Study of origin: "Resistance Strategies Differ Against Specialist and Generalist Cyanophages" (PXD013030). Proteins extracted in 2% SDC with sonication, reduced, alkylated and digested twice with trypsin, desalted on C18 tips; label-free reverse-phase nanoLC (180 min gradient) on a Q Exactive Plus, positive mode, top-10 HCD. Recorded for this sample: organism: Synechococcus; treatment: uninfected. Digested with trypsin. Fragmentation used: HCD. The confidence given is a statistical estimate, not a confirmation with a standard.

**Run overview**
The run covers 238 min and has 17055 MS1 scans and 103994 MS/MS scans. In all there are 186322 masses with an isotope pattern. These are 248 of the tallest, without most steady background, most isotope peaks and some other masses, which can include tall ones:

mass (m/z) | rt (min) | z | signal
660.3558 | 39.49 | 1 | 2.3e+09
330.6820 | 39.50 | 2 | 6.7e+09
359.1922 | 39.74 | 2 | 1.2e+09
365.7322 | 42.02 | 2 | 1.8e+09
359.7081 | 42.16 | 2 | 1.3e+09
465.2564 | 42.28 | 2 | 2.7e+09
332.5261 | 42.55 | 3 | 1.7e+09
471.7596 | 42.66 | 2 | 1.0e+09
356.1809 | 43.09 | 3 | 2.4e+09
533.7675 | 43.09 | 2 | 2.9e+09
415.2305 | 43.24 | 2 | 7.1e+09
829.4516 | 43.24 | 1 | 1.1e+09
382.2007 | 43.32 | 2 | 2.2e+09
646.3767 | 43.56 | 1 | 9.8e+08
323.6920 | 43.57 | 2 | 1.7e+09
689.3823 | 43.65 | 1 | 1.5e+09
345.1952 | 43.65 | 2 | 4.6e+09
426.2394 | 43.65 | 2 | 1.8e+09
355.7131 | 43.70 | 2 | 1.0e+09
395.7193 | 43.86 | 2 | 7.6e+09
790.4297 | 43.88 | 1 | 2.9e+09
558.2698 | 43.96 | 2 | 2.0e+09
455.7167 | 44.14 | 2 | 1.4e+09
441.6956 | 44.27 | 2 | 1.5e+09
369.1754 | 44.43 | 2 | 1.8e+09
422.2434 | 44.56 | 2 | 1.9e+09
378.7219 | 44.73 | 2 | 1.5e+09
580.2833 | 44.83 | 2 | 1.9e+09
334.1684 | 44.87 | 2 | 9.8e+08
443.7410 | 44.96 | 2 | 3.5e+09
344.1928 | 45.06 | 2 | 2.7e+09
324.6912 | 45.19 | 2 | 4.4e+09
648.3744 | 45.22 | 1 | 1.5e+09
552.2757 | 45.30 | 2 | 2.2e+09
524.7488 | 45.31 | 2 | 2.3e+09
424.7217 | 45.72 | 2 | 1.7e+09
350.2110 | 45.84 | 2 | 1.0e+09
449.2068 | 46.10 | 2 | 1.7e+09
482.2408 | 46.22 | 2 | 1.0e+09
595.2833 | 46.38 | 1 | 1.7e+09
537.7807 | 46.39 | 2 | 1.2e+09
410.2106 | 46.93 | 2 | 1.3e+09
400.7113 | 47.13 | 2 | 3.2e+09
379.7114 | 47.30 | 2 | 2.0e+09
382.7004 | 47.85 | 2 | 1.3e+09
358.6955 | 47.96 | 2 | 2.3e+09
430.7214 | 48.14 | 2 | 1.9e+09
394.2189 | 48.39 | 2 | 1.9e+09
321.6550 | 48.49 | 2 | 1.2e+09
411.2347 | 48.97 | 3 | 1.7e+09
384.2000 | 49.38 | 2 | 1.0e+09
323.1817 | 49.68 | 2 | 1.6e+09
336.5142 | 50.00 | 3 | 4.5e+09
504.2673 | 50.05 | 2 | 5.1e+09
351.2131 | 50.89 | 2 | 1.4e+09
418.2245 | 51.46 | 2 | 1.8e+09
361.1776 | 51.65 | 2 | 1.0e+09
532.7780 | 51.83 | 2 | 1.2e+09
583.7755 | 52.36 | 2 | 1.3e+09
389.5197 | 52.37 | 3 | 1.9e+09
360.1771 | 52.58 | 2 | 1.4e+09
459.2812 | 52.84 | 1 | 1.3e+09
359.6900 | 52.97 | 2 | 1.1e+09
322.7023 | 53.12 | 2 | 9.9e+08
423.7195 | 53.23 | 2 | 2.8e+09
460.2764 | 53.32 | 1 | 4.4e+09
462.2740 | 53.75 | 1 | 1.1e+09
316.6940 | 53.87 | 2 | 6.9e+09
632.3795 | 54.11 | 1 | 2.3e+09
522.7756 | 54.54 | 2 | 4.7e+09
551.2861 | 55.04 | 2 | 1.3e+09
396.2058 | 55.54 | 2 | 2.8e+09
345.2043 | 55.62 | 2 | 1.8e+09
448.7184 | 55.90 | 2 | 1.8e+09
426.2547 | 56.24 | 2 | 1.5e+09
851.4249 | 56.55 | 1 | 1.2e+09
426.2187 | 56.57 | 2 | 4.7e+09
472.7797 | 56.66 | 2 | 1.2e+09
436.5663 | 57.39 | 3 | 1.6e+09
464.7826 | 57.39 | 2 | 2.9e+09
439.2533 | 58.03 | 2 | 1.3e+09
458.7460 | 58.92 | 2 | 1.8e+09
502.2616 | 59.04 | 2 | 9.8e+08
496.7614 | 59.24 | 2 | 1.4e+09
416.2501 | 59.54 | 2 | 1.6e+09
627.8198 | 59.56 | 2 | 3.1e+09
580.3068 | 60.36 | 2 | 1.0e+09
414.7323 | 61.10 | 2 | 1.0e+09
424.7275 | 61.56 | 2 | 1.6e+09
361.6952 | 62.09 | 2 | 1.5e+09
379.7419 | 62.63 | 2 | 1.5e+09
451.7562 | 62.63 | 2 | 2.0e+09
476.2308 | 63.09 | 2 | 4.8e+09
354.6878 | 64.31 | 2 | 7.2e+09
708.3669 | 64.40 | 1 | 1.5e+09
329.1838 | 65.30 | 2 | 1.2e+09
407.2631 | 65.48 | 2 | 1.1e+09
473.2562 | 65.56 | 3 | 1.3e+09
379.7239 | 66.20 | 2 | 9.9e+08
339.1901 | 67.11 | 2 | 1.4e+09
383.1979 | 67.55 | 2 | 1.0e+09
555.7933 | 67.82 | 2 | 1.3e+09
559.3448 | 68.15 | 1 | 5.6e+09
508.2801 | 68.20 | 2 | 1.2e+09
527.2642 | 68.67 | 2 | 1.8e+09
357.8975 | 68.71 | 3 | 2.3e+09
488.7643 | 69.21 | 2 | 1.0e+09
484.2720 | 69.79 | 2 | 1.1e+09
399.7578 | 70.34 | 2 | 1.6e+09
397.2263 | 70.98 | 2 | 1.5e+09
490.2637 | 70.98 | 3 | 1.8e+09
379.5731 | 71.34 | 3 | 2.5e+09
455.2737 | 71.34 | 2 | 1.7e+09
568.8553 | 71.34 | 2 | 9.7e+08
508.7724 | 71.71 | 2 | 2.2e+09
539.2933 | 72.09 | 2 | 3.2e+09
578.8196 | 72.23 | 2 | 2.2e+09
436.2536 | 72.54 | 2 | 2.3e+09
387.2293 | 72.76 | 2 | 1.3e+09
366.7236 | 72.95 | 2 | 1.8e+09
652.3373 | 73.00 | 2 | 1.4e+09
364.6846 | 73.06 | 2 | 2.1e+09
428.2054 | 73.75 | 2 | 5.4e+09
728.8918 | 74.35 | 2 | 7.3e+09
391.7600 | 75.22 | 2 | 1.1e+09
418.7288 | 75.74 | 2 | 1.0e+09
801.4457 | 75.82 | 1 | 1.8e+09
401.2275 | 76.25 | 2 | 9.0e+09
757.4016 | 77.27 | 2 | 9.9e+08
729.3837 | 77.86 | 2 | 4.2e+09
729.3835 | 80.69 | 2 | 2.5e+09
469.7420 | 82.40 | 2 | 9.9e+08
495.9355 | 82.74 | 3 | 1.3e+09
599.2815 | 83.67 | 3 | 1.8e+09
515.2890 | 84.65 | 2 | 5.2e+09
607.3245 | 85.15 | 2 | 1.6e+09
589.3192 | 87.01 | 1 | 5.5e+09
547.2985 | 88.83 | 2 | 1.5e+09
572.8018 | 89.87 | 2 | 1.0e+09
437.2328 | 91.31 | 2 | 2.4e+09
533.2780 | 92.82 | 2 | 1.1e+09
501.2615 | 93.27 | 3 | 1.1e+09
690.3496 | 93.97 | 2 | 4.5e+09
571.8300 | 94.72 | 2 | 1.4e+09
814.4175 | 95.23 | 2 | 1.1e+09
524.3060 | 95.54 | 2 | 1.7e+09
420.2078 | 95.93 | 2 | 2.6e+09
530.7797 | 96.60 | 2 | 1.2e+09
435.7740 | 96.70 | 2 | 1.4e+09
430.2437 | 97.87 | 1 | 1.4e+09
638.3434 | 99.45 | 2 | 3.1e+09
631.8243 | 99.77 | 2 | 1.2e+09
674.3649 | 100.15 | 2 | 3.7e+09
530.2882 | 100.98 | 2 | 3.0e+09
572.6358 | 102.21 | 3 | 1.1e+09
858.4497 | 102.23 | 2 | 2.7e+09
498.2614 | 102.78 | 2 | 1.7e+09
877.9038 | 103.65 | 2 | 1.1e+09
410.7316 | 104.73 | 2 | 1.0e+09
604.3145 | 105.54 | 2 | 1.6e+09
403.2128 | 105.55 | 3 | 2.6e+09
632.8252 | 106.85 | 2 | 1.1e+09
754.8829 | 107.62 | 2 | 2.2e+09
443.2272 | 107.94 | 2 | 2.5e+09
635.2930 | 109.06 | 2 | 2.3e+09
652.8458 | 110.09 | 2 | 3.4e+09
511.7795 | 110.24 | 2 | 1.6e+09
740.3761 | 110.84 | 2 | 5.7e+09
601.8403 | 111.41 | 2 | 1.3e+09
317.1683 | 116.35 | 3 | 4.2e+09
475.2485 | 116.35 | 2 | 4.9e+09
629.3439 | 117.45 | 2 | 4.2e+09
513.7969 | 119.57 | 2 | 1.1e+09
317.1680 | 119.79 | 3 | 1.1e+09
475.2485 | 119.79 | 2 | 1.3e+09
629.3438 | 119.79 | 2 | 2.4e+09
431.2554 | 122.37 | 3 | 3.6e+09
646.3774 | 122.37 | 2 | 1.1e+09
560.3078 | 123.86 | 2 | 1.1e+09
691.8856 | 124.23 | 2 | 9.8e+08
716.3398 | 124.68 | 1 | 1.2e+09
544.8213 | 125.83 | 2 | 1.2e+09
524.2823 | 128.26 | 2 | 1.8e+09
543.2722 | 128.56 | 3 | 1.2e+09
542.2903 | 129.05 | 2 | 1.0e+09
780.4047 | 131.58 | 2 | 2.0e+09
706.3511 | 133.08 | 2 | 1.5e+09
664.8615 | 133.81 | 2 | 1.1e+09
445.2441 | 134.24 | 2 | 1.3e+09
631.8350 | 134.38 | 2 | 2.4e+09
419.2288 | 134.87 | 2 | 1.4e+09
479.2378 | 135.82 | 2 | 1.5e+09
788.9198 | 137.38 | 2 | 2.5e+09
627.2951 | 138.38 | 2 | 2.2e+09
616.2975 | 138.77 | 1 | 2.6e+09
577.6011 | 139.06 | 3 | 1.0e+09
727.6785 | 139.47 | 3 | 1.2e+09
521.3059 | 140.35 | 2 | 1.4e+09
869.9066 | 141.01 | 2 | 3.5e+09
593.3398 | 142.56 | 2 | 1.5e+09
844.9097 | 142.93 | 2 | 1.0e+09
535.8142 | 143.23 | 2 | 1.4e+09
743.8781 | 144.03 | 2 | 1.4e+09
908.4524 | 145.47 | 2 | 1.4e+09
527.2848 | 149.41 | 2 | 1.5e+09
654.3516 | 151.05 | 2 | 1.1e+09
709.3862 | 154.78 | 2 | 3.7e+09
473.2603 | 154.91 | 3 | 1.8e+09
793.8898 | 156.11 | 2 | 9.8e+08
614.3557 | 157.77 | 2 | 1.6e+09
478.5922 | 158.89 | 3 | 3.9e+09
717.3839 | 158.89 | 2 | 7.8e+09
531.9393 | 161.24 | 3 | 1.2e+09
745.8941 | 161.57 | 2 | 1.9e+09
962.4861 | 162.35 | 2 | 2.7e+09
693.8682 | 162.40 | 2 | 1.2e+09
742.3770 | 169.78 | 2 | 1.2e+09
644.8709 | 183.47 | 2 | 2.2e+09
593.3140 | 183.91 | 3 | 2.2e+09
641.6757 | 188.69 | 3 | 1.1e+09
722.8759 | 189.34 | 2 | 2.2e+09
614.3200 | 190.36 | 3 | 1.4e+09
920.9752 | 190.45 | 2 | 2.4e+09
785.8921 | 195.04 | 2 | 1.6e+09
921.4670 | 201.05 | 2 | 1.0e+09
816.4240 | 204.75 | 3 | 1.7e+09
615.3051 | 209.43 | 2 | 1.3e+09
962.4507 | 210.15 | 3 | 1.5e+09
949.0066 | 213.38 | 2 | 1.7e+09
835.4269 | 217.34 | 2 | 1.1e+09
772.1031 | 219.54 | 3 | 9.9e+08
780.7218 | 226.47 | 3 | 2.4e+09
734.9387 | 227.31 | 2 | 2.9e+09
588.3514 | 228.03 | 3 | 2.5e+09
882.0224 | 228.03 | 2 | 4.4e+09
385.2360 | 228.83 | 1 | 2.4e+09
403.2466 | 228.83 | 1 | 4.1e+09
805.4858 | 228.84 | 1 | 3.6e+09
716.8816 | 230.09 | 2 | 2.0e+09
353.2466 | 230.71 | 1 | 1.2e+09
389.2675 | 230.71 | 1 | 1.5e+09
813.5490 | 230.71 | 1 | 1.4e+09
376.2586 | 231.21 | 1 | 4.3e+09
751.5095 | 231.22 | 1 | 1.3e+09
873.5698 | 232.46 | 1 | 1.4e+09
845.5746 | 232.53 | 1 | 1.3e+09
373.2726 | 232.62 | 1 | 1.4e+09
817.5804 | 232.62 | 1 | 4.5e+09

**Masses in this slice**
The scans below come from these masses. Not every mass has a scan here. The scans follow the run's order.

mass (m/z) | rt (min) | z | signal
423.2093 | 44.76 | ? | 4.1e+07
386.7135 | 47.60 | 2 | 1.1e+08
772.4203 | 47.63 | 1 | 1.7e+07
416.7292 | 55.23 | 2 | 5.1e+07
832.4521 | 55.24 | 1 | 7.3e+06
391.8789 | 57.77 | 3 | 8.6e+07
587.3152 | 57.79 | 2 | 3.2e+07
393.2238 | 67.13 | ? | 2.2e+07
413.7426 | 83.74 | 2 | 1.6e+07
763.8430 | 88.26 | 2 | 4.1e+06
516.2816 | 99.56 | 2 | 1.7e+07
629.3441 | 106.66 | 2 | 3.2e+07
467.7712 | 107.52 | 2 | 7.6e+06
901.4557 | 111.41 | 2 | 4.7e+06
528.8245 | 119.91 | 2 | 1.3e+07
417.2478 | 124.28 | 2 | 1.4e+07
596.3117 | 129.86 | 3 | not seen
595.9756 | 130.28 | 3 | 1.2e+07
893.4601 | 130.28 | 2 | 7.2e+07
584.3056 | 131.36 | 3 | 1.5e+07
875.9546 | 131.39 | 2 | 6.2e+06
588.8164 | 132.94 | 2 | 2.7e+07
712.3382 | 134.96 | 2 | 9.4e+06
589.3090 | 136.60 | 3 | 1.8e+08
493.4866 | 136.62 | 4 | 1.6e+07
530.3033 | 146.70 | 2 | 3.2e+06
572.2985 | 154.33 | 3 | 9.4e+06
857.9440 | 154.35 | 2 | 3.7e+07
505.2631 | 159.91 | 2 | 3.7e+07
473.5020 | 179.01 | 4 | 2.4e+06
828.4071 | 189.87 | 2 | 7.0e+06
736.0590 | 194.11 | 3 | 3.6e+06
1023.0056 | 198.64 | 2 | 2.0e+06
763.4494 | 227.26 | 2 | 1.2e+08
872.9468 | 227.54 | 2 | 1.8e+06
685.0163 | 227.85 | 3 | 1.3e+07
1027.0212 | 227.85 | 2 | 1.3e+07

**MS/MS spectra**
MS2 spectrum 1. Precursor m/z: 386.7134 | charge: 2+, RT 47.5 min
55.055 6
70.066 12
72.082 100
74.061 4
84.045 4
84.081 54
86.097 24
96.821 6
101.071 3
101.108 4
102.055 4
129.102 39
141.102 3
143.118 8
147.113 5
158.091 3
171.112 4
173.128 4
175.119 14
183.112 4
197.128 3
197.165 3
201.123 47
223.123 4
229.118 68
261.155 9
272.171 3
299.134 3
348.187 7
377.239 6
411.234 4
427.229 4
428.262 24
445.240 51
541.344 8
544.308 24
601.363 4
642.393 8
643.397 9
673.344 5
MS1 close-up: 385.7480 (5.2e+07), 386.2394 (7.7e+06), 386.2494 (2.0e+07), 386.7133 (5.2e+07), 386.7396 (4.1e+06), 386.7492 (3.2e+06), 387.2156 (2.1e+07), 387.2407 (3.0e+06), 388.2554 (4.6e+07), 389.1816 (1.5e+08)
Fragment ions: 147.113 (y1); 261.155 (y2); 348.187 (y3); 445.240 (y4); 223.123 (y4++); 544.308 (y5); 673.344 (y6); 229.118 (b2); 129.102 (y1-H2O); 427.229 (y4-H2O); 201.123 (a2); 197.128 (internal-VP); 299.134 (internal-PSN); 70.066 (P immonium); 72.082 (V immonium); 84.045 (E-H2O immonium); 84.081 (K-NH3 immonium); 101.108 (K immonium); 102.055 (E immonium)
Proposed sequence: VEVPSNK [high]

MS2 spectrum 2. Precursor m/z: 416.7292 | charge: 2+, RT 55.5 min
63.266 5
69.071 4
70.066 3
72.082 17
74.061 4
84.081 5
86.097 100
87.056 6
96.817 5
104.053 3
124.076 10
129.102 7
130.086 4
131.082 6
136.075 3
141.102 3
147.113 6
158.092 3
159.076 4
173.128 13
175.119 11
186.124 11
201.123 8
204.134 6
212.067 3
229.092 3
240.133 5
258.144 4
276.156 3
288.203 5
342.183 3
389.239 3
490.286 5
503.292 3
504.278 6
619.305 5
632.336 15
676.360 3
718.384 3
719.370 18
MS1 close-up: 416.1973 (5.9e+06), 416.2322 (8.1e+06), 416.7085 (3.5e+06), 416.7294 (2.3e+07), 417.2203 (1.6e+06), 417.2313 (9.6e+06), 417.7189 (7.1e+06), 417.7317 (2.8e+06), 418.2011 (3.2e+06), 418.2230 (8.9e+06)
Fragment ions: 175.119 (y1); 288.203 (y2); 504.278 (y4); 632.336 (y6); 719.370 (y7); 201.123 (b2); 258.144 (b3); 158.092 (y1-NH3); 240.133 (b3-H2O); 173.128 (a2); 131.082 (internal-AS-CO); 159.076 (internal-AS); 86.097 (L/I immonium)
Proposed sequence: ISGASELR [high]

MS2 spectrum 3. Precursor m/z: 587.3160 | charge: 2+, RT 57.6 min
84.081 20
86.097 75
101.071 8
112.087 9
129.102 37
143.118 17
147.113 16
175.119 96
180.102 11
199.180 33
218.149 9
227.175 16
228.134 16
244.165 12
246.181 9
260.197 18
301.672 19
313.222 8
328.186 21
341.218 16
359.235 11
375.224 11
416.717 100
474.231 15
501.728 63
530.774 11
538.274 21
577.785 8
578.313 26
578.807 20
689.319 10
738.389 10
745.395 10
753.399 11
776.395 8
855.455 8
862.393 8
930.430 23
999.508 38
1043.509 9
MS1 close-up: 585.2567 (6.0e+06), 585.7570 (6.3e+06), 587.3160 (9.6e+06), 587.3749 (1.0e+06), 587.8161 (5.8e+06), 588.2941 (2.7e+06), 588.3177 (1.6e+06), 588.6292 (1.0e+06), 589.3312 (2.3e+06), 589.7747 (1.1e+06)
Fragment ions: 175.119 (y1); 301.672 (y5++); 416.717 (y7++); 474.231 (y8++); 530.774 (y9++); 227.175 (b2); 999.508 (b9); 930.430 (y8-NH3); 1043.509 (y9-NH3); 199.180 (a2); 578.313 (precursor-H2O++); 578.807 (precursor-NH3++); 86.097 (L/I immonium); 112.087 (R-NH3 immonium)
Proposed sequence: ILDTEGRVDR [high]

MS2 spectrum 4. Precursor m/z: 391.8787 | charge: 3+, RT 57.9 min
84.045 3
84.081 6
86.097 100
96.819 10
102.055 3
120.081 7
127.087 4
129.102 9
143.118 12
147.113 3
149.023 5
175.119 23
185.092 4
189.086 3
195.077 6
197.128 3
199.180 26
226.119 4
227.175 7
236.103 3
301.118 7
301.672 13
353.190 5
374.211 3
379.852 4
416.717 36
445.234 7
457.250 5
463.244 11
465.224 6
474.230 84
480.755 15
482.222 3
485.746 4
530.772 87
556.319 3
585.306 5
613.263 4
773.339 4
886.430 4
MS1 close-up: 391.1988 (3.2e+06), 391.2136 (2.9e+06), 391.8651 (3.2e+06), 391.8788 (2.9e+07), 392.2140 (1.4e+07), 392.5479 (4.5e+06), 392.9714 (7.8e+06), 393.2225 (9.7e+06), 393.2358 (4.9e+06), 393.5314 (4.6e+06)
Same neutral mass as scan 3, at another charge and at about the same time. Recurring here: scan 3's b2, y1, y5++, y7++, y8++ and y9++.
Fragment ions: 175.119 (y1); 301.672 (y5++); 416.717 (y7++); 474.230 (y8++); 530.772 (y9++); 227.175 (b2); 585.306 (y5-NH3); 465.224 (y8-H2O++); 199.180 (a2); 84.045 (E-H2O immonium); 86.097 (L/I immonium); 102.055 (E immonium)
Proposed sequence: ILDTEGRVDR [high]

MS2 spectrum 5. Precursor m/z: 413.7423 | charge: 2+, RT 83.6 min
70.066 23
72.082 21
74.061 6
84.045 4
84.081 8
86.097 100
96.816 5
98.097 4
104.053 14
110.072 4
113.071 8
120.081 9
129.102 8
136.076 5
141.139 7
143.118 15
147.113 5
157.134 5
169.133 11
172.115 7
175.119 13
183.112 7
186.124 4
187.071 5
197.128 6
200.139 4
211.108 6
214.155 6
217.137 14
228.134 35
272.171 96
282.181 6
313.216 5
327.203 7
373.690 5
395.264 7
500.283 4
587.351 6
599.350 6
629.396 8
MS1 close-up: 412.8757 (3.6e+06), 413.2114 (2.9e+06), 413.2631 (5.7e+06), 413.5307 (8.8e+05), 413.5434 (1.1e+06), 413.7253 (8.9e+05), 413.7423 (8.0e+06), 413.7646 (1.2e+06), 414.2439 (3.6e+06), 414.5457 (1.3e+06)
Fragment ions: 175.119 (y1); 272.171 (y2); 500.283 (y4); 599.350 (y5); 228.134 (b2); 327.203 (b3); 211.108 (b2-NH3); 200.139 (a2); 70.066 (P immonium); 72.082 (V immonium); 86.097 (L/I immonium)
Proposed sequence: LNVIDPR [fairly high]

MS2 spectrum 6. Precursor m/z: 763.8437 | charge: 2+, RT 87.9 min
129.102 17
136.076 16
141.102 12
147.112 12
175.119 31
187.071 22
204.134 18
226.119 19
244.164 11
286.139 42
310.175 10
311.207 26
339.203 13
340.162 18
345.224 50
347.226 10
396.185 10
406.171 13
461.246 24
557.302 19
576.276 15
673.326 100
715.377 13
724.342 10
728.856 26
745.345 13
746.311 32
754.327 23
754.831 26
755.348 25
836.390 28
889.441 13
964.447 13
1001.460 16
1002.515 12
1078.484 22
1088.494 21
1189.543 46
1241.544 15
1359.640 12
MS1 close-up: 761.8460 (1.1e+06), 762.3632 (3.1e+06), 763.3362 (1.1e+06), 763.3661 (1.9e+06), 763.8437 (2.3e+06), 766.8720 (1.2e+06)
Fragment ions: 175.119 (y1); 754.327 (precursor-H2O++); 754.831 (precursor-NH3++)
Proposed sequence: ERGDAAVC[Carbamidomethyl]DFTER selected as M+1 [low]

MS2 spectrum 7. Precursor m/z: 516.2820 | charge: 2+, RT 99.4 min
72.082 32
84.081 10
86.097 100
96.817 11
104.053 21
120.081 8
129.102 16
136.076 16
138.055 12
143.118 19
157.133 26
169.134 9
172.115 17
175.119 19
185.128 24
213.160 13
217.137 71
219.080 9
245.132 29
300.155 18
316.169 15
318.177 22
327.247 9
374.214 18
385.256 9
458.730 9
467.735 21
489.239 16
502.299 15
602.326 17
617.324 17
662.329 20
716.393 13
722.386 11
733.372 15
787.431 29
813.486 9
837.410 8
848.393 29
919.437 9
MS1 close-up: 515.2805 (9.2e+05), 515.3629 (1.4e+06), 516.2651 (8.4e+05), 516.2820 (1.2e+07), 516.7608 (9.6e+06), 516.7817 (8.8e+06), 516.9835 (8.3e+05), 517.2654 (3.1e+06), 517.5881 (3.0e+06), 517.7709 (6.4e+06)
Fragment ions: 175.119 (y1); 385.256 (y3); 813.486 (y7); 219.080 (b2); 72.082 (V immonium); 86.097 (L/I immonium); 104.053 (M immonium)
Proposed sequence: AM[Oxidation]TVLDPIR [fairly high]
Probably co-isolated: LADMLDGAAR/2 at m/z 516.76, with 185.128 (b2); 300.155 (b3); 374.214 (y4); 489.239 (y5); 602.326 (y6); 848.393 (y8)

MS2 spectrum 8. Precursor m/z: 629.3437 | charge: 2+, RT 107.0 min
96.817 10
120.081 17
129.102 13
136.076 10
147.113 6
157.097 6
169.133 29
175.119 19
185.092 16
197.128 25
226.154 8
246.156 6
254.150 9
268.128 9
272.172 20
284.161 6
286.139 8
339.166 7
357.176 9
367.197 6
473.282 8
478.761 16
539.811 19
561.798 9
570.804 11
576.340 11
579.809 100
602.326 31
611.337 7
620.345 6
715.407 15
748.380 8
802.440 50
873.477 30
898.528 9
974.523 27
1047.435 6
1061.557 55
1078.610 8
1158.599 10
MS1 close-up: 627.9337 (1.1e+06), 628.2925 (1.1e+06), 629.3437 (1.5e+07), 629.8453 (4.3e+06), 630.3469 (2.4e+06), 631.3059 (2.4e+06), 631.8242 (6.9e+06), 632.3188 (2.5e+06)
Fragment ions: 175.119 (y1); 246.156 (y2); 473.282 (y4); 602.326 (y5); 715.407 (y6); 802.440 (y7); 873.477 (y8); 974.523 (y9); 1061.557 (y10); 579.809 (y11++); 197.128 (b2); 284.161 (b3); 478.761 (y9-H2O++); 570.804 (y11-H2O++); 367.197 (b4-H2O); 169.133 (a2); 157.097 (internal-PS-CO); 185.092 (internal-PS); 268.128 (internal-PST-H2O); 286.139 (internal-PST); 339.166 (internal-EQV-H2O); 357.176 (internal-EQV)
Proposed sequence: VPSTASIEQVAR [high]

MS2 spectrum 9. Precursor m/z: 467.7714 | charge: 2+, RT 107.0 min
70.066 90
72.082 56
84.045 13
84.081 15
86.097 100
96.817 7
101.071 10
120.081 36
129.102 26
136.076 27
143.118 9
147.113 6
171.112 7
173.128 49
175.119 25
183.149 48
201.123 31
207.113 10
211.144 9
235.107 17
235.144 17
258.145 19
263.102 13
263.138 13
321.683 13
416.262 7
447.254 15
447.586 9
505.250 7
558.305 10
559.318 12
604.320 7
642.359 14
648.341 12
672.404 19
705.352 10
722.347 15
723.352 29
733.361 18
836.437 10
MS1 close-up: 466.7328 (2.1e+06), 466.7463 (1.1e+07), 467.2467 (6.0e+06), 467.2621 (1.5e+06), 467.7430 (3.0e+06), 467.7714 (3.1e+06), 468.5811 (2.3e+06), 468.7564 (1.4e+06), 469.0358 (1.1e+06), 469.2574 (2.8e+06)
Fragment ions: 175.119 (y1); 559.318 (y5); 672.404 (y6); 263.138 (b2); 235.144 (a2); 72.082 (V immonium); 86.097 (L/I immonium); 136.076 (Y immonium)
Proposed sequence: VYIVDVAR [fairly high]

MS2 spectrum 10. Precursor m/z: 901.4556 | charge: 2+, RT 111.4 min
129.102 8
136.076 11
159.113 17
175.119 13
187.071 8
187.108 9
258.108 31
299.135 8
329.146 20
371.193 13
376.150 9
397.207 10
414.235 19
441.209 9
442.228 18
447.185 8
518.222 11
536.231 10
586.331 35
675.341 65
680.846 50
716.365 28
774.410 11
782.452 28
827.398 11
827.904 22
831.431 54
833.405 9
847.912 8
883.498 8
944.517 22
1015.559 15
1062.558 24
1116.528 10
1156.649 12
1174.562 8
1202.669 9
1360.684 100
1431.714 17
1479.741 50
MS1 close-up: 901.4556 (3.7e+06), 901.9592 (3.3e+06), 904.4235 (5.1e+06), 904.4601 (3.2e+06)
Fragment ions: nothing assigned
Proposed sequence: no reliable match

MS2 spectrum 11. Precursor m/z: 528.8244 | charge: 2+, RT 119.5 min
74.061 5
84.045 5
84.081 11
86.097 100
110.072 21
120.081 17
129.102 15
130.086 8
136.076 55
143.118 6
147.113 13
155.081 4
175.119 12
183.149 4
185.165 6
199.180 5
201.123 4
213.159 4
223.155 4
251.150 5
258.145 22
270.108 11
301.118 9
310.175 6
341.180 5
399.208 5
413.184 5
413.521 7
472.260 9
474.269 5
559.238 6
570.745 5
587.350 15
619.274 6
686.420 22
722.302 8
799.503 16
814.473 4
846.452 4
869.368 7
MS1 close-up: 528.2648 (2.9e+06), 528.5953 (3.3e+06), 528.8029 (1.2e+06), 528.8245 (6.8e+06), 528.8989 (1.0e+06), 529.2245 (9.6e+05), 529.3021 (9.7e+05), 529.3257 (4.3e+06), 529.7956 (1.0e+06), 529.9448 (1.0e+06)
Fragment ions: 147.113 (y1); 474.269 (y4); 587.350 (y5); 686.420 (y6); 799.503 (y7); 258.145 (b3); 129.102 (y1-H2O); 130.086 (y1-NH3); 185.165 (internal-IV-CO); 213.159 (internal-IV); 84.081 (K-NH3 immonium); 86.097 (L/I immonium)
Proposed sequence: SGIIVLNNVK [high]

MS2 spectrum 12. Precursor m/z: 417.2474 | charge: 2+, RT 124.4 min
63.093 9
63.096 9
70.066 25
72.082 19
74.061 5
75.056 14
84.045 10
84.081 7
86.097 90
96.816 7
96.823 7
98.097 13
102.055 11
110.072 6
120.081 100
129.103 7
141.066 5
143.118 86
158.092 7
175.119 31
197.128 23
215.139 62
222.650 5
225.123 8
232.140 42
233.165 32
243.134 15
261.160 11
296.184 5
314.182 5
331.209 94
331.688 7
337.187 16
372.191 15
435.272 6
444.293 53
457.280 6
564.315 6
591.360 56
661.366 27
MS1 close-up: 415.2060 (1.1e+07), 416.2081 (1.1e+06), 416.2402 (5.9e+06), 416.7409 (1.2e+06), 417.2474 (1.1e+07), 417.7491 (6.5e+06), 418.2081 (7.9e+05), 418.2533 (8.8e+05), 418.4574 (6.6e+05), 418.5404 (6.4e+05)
Fragment ions: 175.119 (y1); 331.209 (y3); 444.293 (y4); 222.650 (y4++); 591.360 (y5); 296.184 (y5++); 243.134 (b2); 158.092 (y1-NH3); 314.182 (y3-NH3); 225.123 (b2-H2O); 372.191 (b3-H2O); 102.055 (a1); 215.139 (a2); 233.165 (internal-IF-CO); 261.160 (internal-IF); 72.082 (V immonium); 84.045 (E-H2O immonium); 86.097 (L/I immonium); 120.081 (F immonium)
Proposed sequence: EIFIGVR [fairly high]

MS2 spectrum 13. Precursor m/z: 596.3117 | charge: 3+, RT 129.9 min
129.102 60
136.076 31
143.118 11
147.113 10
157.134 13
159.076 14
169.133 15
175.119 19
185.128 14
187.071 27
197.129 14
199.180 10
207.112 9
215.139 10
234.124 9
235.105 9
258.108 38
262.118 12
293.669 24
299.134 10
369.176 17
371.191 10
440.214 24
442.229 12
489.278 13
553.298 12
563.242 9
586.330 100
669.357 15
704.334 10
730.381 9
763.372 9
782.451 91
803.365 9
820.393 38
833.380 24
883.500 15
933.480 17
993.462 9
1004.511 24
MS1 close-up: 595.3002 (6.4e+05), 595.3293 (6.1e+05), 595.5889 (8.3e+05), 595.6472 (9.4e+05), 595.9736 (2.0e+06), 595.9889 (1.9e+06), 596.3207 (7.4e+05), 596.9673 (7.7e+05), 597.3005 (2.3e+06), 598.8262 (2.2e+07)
Fragment ions: 175.119 (y1); 489.278 (y5); 586.330 (y6); 293.669 (y6++); 782.451 (y8); 883.500 (y9); 187.071 (b2); 258.108 (b3); 371.191 (b4); 442.229 (b5); 159.076 (a2); 157.134 (internal-AL-CO); 169.133 (internal-PV-CO); 185.128 (internal-AL); 197.129 (internal-PV); 299.134 (internal-PSN); 563.242 (internal-PSNYT); 136.076 (Y immonium)
Proposed sequence: GEALAPSNYTPVPSAVGR selected as M+1 [high]

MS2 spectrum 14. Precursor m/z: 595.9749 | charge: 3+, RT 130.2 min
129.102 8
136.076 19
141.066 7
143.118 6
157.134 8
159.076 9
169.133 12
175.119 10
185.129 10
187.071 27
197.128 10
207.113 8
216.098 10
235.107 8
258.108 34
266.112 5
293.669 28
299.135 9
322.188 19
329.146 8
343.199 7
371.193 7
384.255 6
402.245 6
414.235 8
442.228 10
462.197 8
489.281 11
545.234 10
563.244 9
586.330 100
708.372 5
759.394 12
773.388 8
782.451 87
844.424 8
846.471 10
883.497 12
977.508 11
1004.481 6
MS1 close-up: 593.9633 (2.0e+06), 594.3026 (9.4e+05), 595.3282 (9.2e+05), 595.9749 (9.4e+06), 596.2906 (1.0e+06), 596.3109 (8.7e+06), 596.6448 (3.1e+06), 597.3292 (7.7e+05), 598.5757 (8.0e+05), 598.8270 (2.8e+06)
Fragment ions: 175.119 (y1); 402.245 (y4); 489.281 (y5); 586.330 (y6); 293.669 (y6++); 343.199 (y7++); 782.451 (y8); 883.497 (y9); 708.372 (y14++); 187.071 (b2); 258.108 (b3); 371.193 (b4); 442.228 (b5); 159.076 (a2); 414.235 (a5); 157.134 (internal-AL-CO); 169.133 (internal-PV-CO); 185.129 (internal-AL); 197.128 (internal-PV); 299.135 (internal-PSN); 462.197 (internal-PSNY); 563.244 (internal-PSNYT); 136.076 (Y immonium)
Proposed sequence: GEALAPSNYTPVPSAVGR [high]

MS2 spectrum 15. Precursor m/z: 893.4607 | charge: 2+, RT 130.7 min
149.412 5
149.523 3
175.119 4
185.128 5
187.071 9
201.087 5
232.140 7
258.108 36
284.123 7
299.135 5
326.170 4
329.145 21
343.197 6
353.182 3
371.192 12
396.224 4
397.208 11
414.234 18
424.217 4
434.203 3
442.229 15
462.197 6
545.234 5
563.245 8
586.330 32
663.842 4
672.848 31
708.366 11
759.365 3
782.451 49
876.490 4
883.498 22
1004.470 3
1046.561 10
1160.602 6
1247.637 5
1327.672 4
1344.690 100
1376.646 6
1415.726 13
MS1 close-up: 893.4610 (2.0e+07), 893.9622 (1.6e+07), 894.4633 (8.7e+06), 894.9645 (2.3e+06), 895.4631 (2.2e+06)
The same neutral mass as scan 14, at another charge and at about the same time. Shared peaks include that scan's b3, b4, b5, y1, y6, y8, y9 and y14++.
Fragment ions: 175.119 (y1); 232.140 (y2); 586.330 (y6); 782.451 (y8); 883.498 (y9); 1046.561 (y10); 1160.602 (y11); 1247.637 (y12); 1344.690 (y13); 672.848 (y13++); 1415.726 (y14); 708.366 (y14++); 187.071 (b2); 258.108 (b3); 371.192 (b4); 442.229 (b5); 1004.470 (b10); 1327.672 (y13-NH3); 663.842 (y13-H2O++); 353.182 (b4-H2O); 424.217 (b5-H2O); 343.197 (a4); 414.234 (a5); 185.128 (internal-AL); 201.087 (internal-EA); 299.135 (internal-PSN); 462.197 (internal-PSNY); 563.245 (internal-PSNYT)
Proposed sequence: GEALAPSNYTPVPSAVGR [high]

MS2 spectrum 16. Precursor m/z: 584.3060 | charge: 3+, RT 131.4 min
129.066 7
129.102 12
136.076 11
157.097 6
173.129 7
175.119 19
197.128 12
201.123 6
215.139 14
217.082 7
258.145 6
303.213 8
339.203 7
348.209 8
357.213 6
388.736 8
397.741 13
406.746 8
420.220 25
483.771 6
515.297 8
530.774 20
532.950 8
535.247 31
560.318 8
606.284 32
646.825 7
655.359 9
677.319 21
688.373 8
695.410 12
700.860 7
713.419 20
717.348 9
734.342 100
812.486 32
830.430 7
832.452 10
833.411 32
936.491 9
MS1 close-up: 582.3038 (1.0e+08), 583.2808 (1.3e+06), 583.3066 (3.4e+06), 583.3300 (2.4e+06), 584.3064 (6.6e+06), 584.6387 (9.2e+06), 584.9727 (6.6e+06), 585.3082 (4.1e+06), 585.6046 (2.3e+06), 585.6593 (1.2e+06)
Fragment ions: 175.119 (y1); 420.220 (y4); 535.247 (y5); 606.284 (y6); 677.319 (y7); 734.342 (y8); 833.411 (y9); 700.860 (b14-H2O++); 129.066 (internal-GA); 129.102 (internal-VG-CO); 157.097 (internal-VG); 173.129 (internal-TV-CO); 197.128 (internal-IT-H2O); 201.123 (internal-TV); 215.139 (internal-IT); 357.213 (internal-TVVG)
Proposed sequence: [Acetyl]-M[Oxidation]KSVITTVVGAADSASR [fairly high]

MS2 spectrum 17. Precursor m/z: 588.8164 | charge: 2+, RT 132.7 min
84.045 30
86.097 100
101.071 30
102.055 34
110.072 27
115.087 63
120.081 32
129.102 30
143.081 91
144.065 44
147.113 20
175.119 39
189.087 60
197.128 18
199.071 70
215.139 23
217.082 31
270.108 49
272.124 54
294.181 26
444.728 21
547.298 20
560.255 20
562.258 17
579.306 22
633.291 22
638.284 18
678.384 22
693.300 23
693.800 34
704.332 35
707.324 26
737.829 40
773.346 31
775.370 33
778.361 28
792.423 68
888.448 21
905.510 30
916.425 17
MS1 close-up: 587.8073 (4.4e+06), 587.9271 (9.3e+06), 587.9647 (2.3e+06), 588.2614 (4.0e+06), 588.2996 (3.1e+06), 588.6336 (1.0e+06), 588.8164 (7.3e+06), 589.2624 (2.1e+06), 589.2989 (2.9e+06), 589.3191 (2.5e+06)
Fragment ions: 147.113 (y1); 294.181 (y2); 678.384 (y6); 792.423 (y7); 905.510 (y8); 143.081 (b2); 272.124 (b3); 129.102 (y1-H2O); 115.087 (a2); 84.045 (E-H2O immonium); 86.097 (L/I immonium); 102.055 (E immonium); 120.081 (F immonium)
Proposed sequence: AAEINADVVFK [high]
Probably co-isolated: M[Oxidation]KTPLTEAVAAADSQGR/3 at m/z 587.96, with 175.119 (y1); 562.258 (y5); 633.291 (y6); 704.332 (y7); 775.370 (y8); 888.448 (b8)

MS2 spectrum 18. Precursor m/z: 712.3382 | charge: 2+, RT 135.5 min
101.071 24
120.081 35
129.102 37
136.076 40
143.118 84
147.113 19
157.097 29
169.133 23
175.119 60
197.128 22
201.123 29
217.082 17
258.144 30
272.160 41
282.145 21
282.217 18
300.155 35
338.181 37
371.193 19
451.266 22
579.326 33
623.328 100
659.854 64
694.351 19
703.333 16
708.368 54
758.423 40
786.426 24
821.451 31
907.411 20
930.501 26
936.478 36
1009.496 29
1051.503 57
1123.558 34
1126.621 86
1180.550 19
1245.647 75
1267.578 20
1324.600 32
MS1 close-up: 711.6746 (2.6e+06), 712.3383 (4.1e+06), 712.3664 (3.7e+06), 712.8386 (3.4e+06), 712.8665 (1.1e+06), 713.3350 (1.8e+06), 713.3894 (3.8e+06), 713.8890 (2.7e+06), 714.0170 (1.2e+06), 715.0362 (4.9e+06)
Fragment ions: 175.119 (y1); 338.181 (y2); 451.266 (y3); 579.326 (y4); 708.368 (y5); 821.451 (y6); 936.478 (y7); 1051.503 (y8); 1180.550 (y9); 1267.578 (y10); 1324.600 (y11); 157.097 (b2); 129.102 (a2); 703.333 (precursor-H2O++); 371.193 (internal-LEQ); 101.071 (Q immonium); 136.076 (Y immonium)
Proposed sequence: VGSEDDLEQLYR [high]

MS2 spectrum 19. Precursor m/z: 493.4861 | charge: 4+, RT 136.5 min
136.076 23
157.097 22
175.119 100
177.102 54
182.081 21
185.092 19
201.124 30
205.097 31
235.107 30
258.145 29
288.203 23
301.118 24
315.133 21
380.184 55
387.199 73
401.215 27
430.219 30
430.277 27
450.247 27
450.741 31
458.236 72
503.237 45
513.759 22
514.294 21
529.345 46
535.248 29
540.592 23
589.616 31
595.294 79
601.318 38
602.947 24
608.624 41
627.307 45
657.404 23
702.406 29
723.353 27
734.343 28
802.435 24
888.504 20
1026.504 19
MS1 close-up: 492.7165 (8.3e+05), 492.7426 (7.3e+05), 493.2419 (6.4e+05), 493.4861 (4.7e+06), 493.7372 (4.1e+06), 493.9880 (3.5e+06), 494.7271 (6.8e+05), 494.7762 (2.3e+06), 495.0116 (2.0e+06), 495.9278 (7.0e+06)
Fragment ions: 175.119 (y1); 387.199 (y3); 458.236 (y4); 595.294 (y5); 723.353 (y6); 1026.504 (y9); 513.759 (y9++); 540.592 (y14+++); 589.616 (y15+++); 608.624 (y16+++); 205.097 (b2); 177.102 (a2)
Proposed sequence: FGFNNDHLGFVQHAPDR [high]

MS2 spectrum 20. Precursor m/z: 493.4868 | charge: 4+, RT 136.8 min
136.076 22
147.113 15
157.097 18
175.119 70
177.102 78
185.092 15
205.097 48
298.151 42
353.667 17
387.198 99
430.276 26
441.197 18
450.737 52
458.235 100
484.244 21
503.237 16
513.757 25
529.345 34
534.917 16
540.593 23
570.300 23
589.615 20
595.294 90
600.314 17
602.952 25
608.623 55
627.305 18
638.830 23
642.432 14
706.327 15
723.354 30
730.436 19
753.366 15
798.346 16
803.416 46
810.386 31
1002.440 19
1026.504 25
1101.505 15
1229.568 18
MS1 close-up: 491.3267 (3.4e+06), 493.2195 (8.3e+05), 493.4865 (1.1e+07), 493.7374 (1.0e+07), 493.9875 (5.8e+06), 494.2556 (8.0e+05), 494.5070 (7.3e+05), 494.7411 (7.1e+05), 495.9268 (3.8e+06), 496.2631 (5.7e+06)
The same precursor as scan 19 and at about the same time. Recurring here: scan 19's y4, y5, y6, y9, y9++, y14+++, y15+++ and y16+++.
Fragment ions: 175.119 (y1); 387.198 (y3); 458.235 (y4); 595.294 (y5); 298.151 (y5++); 723.354 (y6); 1026.504 (y9); 513.757 (y9++); 570.300 (y10++); 638.830 (y11++); 753.366 (y13++); 810.386 (y14++); 540.593 (y14+++); 589.615 (y15+++); 608.623 (y16+++); 205.097 (b2); 1002.440 (b9); 706.327 (y6-NH3); 353.667 (y6-NH3++); 177.102 (a2)
Proposed sequence: FGFNNDHLGFVQHAPDR [high]

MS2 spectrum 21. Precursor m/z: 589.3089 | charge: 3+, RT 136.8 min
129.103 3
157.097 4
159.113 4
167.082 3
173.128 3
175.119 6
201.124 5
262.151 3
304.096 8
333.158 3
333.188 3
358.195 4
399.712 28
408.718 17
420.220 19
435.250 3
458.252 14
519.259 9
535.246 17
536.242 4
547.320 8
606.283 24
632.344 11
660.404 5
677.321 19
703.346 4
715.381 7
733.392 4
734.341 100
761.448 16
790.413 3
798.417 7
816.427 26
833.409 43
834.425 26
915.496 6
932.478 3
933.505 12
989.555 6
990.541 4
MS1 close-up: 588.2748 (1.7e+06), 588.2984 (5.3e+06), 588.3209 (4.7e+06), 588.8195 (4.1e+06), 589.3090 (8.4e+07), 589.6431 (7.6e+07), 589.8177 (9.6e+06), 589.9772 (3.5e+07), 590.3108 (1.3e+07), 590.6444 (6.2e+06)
Fragment ions: 175.119 (y1); 262.151 (y2); 333.188 (y3); 420.220 (y4); 535.246 (y5); 606.283 (y6); 677.321 (y7); 734.341 (y8); 833.409 (y9); 932.478 (y10); 333.158 (b2); 167.082 (b2++); 519.259 (b4); 632.344 (b5); 733.392 (b6); 933.505 (b8); 715.381 (b6-H2O); 358.195 (b6-H2O++); 816.427 (b7-H2O); 408.718 (b7-H2O++); 915.496 (b8-H2O); 458.252 (b8-H2O++); 129.103 (internal-VG-CO); 157.097 (internal-VG); 173.128 (internal-TV-CO); 201.124 (internal-TV)
Proposed sequence: [Carbamidomethyl]-M[Oxidation]KSVITTVVGAADSASR [low]; or M[Oxidation]K[Carbamidomethyl]SVITTVVGAADSASR [very low]
The site of the modification is ambiguous.

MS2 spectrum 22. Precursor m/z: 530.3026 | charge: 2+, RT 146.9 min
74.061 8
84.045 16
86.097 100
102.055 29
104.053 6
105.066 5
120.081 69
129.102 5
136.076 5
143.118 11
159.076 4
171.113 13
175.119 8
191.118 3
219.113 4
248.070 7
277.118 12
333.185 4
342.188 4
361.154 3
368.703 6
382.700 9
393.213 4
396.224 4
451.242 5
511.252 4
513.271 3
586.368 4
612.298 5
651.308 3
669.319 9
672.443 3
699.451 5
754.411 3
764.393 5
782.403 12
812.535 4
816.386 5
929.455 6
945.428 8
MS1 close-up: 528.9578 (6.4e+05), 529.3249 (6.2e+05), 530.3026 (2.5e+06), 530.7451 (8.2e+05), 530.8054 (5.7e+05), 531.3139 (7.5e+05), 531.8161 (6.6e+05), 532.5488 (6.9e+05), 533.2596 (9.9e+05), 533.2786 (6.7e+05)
Fragment ions: 175.119 (y1); 586.368 (y5); 699.451 (y6); 812.535 (y7); 248.070 (b2); 361.154 (b3); 84.045 (Q-NH3 immonium); 86.097 (L/I immonium)
Proposed sequence: SC[Carbamidomethyl]LLQVALR [high]

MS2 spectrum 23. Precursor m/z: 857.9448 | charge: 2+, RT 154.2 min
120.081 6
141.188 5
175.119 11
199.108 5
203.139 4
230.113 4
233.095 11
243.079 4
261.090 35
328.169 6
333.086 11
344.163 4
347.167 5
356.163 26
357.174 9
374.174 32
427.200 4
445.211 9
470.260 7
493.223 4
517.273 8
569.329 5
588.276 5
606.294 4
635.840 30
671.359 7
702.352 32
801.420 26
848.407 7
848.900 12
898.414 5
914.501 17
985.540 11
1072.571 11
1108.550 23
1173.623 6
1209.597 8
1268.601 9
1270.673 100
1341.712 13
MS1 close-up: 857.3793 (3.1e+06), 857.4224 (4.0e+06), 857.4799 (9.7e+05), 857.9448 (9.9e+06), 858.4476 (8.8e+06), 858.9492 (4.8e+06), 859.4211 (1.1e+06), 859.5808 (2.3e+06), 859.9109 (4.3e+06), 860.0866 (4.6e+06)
Fragment ions: 175.119 (y1); 347.167 (y3); 517.273 (y5); 702.352 (y7); 801.420 (y8); 914.501 (y9); 985.540 (y10); 1072.571 (y11); 1173.623 (y12); 1270.673 (y13); 635.840 (y13++); 1341.712 (y14); 671.359 (y14++); 261.090 (b2); 374.174 (b3); 445.211 (b4); 243.079 (b2-H2O); 356.163 (b3-H2O); 427.200 (b4-H2O); 233.095 (a2); 199.108 (internal-PT); 357.174 (internal-APTS); 470.260 (internal-PTSAI); 569.329 (internal-PTSAIV)
Proposed sequence: EMLAPTSAIVGQGLGDR [high]

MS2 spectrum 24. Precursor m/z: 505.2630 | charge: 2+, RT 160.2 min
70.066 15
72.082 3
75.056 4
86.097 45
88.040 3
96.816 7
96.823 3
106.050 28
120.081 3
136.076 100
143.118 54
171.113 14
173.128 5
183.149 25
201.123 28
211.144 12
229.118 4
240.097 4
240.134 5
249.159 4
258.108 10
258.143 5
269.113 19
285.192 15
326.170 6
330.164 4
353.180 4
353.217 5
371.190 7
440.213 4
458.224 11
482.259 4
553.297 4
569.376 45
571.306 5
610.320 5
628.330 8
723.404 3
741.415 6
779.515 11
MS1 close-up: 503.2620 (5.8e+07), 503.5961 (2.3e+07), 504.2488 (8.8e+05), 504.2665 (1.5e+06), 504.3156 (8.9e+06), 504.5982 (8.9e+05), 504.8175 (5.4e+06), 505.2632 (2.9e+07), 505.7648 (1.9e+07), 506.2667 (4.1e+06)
Fragment ions: 106.050 (y1); 269.113 (y2); 171.113 (b2); 258.143 (b3); 628.330 (b6); 741.415 (b7); 88.040 (y1-H2O); 240.134 (b3-H2O); 353.217 (b4-H2O); 482.259 (b5-H2O); 610.320 (b6-H2O); 723.404 (b7-H2O); 143.118 (a2); 173.128 (internal-IS-CO); 201.123 (internal-IS); 240.097 (internal-EQ-H2O); 258.108 (internal-EQ); 330.164 (internal-SLE); 353.180 (internal-LEQ-H2O); 371.190 (internal-LEQ); 458.224 (internal-SLEQ); 86.097 (L/I immonium); 136.076 (Y immonium)
Proposed sequence: GISLEQIYS [high]

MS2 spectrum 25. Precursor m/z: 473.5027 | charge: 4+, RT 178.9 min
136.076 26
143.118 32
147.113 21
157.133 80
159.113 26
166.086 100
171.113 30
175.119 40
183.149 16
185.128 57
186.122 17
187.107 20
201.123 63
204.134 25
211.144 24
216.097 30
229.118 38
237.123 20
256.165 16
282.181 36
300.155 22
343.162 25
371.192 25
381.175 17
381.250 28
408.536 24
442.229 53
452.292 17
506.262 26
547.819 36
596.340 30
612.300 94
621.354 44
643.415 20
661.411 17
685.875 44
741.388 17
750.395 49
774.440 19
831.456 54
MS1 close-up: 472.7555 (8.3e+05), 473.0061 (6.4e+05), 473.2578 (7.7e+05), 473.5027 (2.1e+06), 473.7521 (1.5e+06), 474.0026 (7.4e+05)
Fragment ions: 147.113 (y1); 204.134 (y2); 506.262 (y8++); 612.300 (y10++); 408.536 (y10+++); 229.118 (b2); 300.155 (b3); 186.122 (y2-H2O); 187.107 (y2-NH3); 201.123 (a2); 256.165 (internal-ALA); 282.181 (internal-ALP); 371.192 (internal-DALA); 136.076 (Y immonium)
Proposed sequence: LDALAALPDAHLHWYGK [fairly high]

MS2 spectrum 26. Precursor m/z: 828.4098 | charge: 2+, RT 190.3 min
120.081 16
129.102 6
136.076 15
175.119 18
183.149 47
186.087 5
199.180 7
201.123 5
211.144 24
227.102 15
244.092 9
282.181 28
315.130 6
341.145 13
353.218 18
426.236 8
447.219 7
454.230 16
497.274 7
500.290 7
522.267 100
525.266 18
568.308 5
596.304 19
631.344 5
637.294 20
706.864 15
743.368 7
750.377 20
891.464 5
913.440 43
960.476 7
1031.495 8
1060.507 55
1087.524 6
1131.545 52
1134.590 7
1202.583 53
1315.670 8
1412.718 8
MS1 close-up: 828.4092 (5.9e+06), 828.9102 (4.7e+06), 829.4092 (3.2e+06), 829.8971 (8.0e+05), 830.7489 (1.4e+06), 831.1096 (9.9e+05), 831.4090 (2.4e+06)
Fragment ions: 175.119 (y1); 522.267 (y4); 637.294 (y5); 750.377 (y6); 913.440 (y7); 1060.507 (y8); 1131.545 (y9); 1202.583 (y10); 1315.670 (y11); 1412.718 (y12); 706.864 (y12++); 244.092 (b3); 341.145 (b4); 454.230 (b5); 525.266 (b6); 596.304 (b7); 743.368 (b8); 426.236 (a5); 497.274 (a6); 568.308 (a7); 183.149 (internal-PI-CO); 211.144 (internal-PI); 227.102 (internal-EP); 282.181 (internal-PIA); 353.218 (internal-PIAA); 120.081 (F immonium); 136.076 (Y immonium)
Proposed sequence: GGEPIAAFYLDPYSR [high]

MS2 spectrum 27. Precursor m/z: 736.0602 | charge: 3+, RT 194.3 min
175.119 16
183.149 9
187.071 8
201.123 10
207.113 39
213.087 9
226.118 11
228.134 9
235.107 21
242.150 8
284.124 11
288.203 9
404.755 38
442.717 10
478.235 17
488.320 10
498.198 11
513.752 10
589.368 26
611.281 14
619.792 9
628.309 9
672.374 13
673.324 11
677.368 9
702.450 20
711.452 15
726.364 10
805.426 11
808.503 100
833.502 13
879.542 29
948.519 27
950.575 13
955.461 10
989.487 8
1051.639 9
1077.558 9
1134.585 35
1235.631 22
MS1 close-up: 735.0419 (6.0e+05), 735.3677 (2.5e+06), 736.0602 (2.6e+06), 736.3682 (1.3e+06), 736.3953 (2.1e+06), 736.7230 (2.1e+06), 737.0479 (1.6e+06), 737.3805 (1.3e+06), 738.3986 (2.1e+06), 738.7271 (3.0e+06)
Fragment ions: 175.119 (y1); 711.452 (y6); 808.503 (y7); 404.755 (y7++); 879.542 (y8); 950.575 (y9); 628.309 (b5); 955.461 (b8); 498.198 (b4-NH3); 611.281 (b5-NH3)
Proposed sequence: QWEAIQQAAETAAPPVLLNR [fairly high]

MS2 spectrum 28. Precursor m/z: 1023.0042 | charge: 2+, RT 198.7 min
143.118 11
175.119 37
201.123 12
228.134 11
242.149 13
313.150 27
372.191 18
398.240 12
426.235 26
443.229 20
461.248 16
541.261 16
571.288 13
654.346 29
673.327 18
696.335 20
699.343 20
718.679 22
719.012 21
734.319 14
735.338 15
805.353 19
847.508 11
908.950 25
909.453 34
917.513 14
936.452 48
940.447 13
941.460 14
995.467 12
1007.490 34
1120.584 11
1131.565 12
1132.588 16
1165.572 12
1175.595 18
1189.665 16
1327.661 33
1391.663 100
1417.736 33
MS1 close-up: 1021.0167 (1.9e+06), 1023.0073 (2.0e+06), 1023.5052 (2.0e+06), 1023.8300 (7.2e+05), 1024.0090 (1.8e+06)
Fragment ions: 175.119 (y1); 735.338 (y6); 995.467 (y8); 1165.572 (y10); 1391.663 (y12); 696.335 (y12++); 908.950 (y16++); 541.261 (b5); 654.346 (b6); 1327.661 (y12-CH4SO); 201.123 (a2); 313.150 (internal-PTN); 426.235 (internal-LPTN); 909.453 (y16++ iso1)
Proposed sequence: DLPTNLPEGLM[Oxidation]LGC[Carbamidomethyl]ITER [fairly high]

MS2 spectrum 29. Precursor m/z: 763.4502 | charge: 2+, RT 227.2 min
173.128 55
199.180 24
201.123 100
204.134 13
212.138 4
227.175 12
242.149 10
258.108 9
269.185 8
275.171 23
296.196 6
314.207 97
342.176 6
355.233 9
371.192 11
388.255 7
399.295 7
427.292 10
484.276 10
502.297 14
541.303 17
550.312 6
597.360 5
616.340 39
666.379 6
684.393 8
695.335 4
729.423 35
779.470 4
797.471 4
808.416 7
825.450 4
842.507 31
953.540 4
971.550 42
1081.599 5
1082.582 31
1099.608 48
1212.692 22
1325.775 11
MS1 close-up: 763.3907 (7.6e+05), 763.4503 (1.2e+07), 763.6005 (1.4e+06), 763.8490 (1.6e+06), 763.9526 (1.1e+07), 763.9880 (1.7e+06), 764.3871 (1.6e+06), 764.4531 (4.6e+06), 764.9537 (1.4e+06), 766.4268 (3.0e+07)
Fragment ions: nothing assigned
Proposed sequence: unknown

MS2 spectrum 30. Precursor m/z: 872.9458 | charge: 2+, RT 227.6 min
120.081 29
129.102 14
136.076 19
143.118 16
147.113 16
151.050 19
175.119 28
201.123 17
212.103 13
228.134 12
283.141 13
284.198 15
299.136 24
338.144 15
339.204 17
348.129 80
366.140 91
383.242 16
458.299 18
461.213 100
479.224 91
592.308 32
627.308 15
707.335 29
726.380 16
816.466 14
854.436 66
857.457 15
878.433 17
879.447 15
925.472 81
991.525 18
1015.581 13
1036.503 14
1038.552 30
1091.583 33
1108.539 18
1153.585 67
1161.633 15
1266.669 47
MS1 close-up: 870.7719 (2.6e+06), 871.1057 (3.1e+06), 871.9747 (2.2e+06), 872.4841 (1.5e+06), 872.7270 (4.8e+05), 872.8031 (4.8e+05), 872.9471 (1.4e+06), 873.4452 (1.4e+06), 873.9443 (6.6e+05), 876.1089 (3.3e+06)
Fragment ions: nothing assigned
Proposed sequence: no reliable match

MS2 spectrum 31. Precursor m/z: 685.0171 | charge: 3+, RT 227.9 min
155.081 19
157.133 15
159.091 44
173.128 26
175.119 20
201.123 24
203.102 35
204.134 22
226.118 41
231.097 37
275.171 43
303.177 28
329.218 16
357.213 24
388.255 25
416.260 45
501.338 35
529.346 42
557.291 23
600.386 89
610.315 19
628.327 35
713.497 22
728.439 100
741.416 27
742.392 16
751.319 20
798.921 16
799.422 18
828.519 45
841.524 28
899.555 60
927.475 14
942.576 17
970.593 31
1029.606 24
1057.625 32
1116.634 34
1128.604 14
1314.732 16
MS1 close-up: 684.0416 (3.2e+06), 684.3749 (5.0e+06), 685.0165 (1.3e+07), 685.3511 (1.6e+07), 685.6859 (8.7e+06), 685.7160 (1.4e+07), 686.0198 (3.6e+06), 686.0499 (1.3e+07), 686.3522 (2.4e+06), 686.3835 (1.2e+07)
Fragment ions: 175.119 (y1); 303.177 (y2); 416.260 (y3); 529.346 (y4); 600.386 (y5); 728.439 (y6); 841.524 (y7); 942.576 (y8); 1029.606 (y9); 1116.634 (y10); 231.097 (b2); 751.319 (b7); 203.102 (a2); 159.091 (W immonium)
Proposed sequence: TESFSQAWSSTLQALLQR [high]
Probably co-isolated: ATAIAEAIADASAADLVLIAGK/3 at m/z 685.72, with 204.134 (y2); 275.171 (y3); 357.213 (b4); 388.255 (y4); 501.338 (y5); 557.291 (b6); 628.327 (b7); 741.416 (b8); 828.519 (y8); 899.555 (y9); 927.475 (b10); 970.593 (y10); 1057.625 (y11); 1314.732 (y14)

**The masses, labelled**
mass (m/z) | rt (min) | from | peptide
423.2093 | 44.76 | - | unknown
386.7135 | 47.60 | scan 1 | VEVPSNK
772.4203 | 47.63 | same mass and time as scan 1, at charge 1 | VEVPSNK
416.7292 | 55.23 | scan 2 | ISGASELR
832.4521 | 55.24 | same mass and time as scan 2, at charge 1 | ISGASELR
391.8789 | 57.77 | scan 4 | ILDTEGRVDR
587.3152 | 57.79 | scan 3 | ILDTEGRVDR
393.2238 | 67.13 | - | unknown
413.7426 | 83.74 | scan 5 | LNVIDPR
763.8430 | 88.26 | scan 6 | ERGDAAVC[Carbamidomethyl]DFTER selected as M+1 (only a guess)
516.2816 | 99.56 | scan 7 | AM[Oxidation]TVLDPIR
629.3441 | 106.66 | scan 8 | VPSTASIEQVAR
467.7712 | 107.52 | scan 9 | VYIVDVAR
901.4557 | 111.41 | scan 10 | unknown
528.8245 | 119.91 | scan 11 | SGIIVLNNVK
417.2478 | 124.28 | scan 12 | EIFIGVR
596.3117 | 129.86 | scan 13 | GEALAPSNYTPVPSAVGR selected as M+1
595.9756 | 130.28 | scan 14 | GEALAPSNYTPVPSAVGR
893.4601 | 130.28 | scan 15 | GEALAPSNYTPVPSAVGR
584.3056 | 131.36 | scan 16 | [Acetyl]-M[Oxidation]KSVITTVVGAADSASR
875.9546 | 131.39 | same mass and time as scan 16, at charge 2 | [Acetyl]-M[Oxidation]KSVITTVVGAADSASR
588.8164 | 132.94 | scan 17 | AAEINADVVFK
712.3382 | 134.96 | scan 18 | VGSEDDLEQLYR
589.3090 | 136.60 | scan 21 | [Carbamidomethyl]-M[Oxidation]KSVITTVVGAADSASR (only a guess)
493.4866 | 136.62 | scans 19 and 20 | FGFNNDHLGFVQHAPDR
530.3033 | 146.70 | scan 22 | SC[Carbamidomethyl]LLQVALR
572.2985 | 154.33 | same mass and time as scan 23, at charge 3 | EMLAPTSAIVGQGLGDR
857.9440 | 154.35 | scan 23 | EMLAPTSAIVGQGLGDR
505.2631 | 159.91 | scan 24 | GISLEQIYS
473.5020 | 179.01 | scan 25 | LDALAALPDAHLHWYGK
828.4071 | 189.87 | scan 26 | GGEPIAAFYLDPYSR
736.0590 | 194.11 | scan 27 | QWEAIQQAAETAAPPVLLNR
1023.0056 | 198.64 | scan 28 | DLPTNLPEGLM[Oxidation]LGC[Carbamidomethyl]ITER
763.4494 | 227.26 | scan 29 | unknown
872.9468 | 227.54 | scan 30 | unknown
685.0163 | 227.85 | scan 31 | TESFSQAWSSTLQALLQR
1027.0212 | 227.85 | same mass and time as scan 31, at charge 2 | TESFSQAWSSTLQALLQR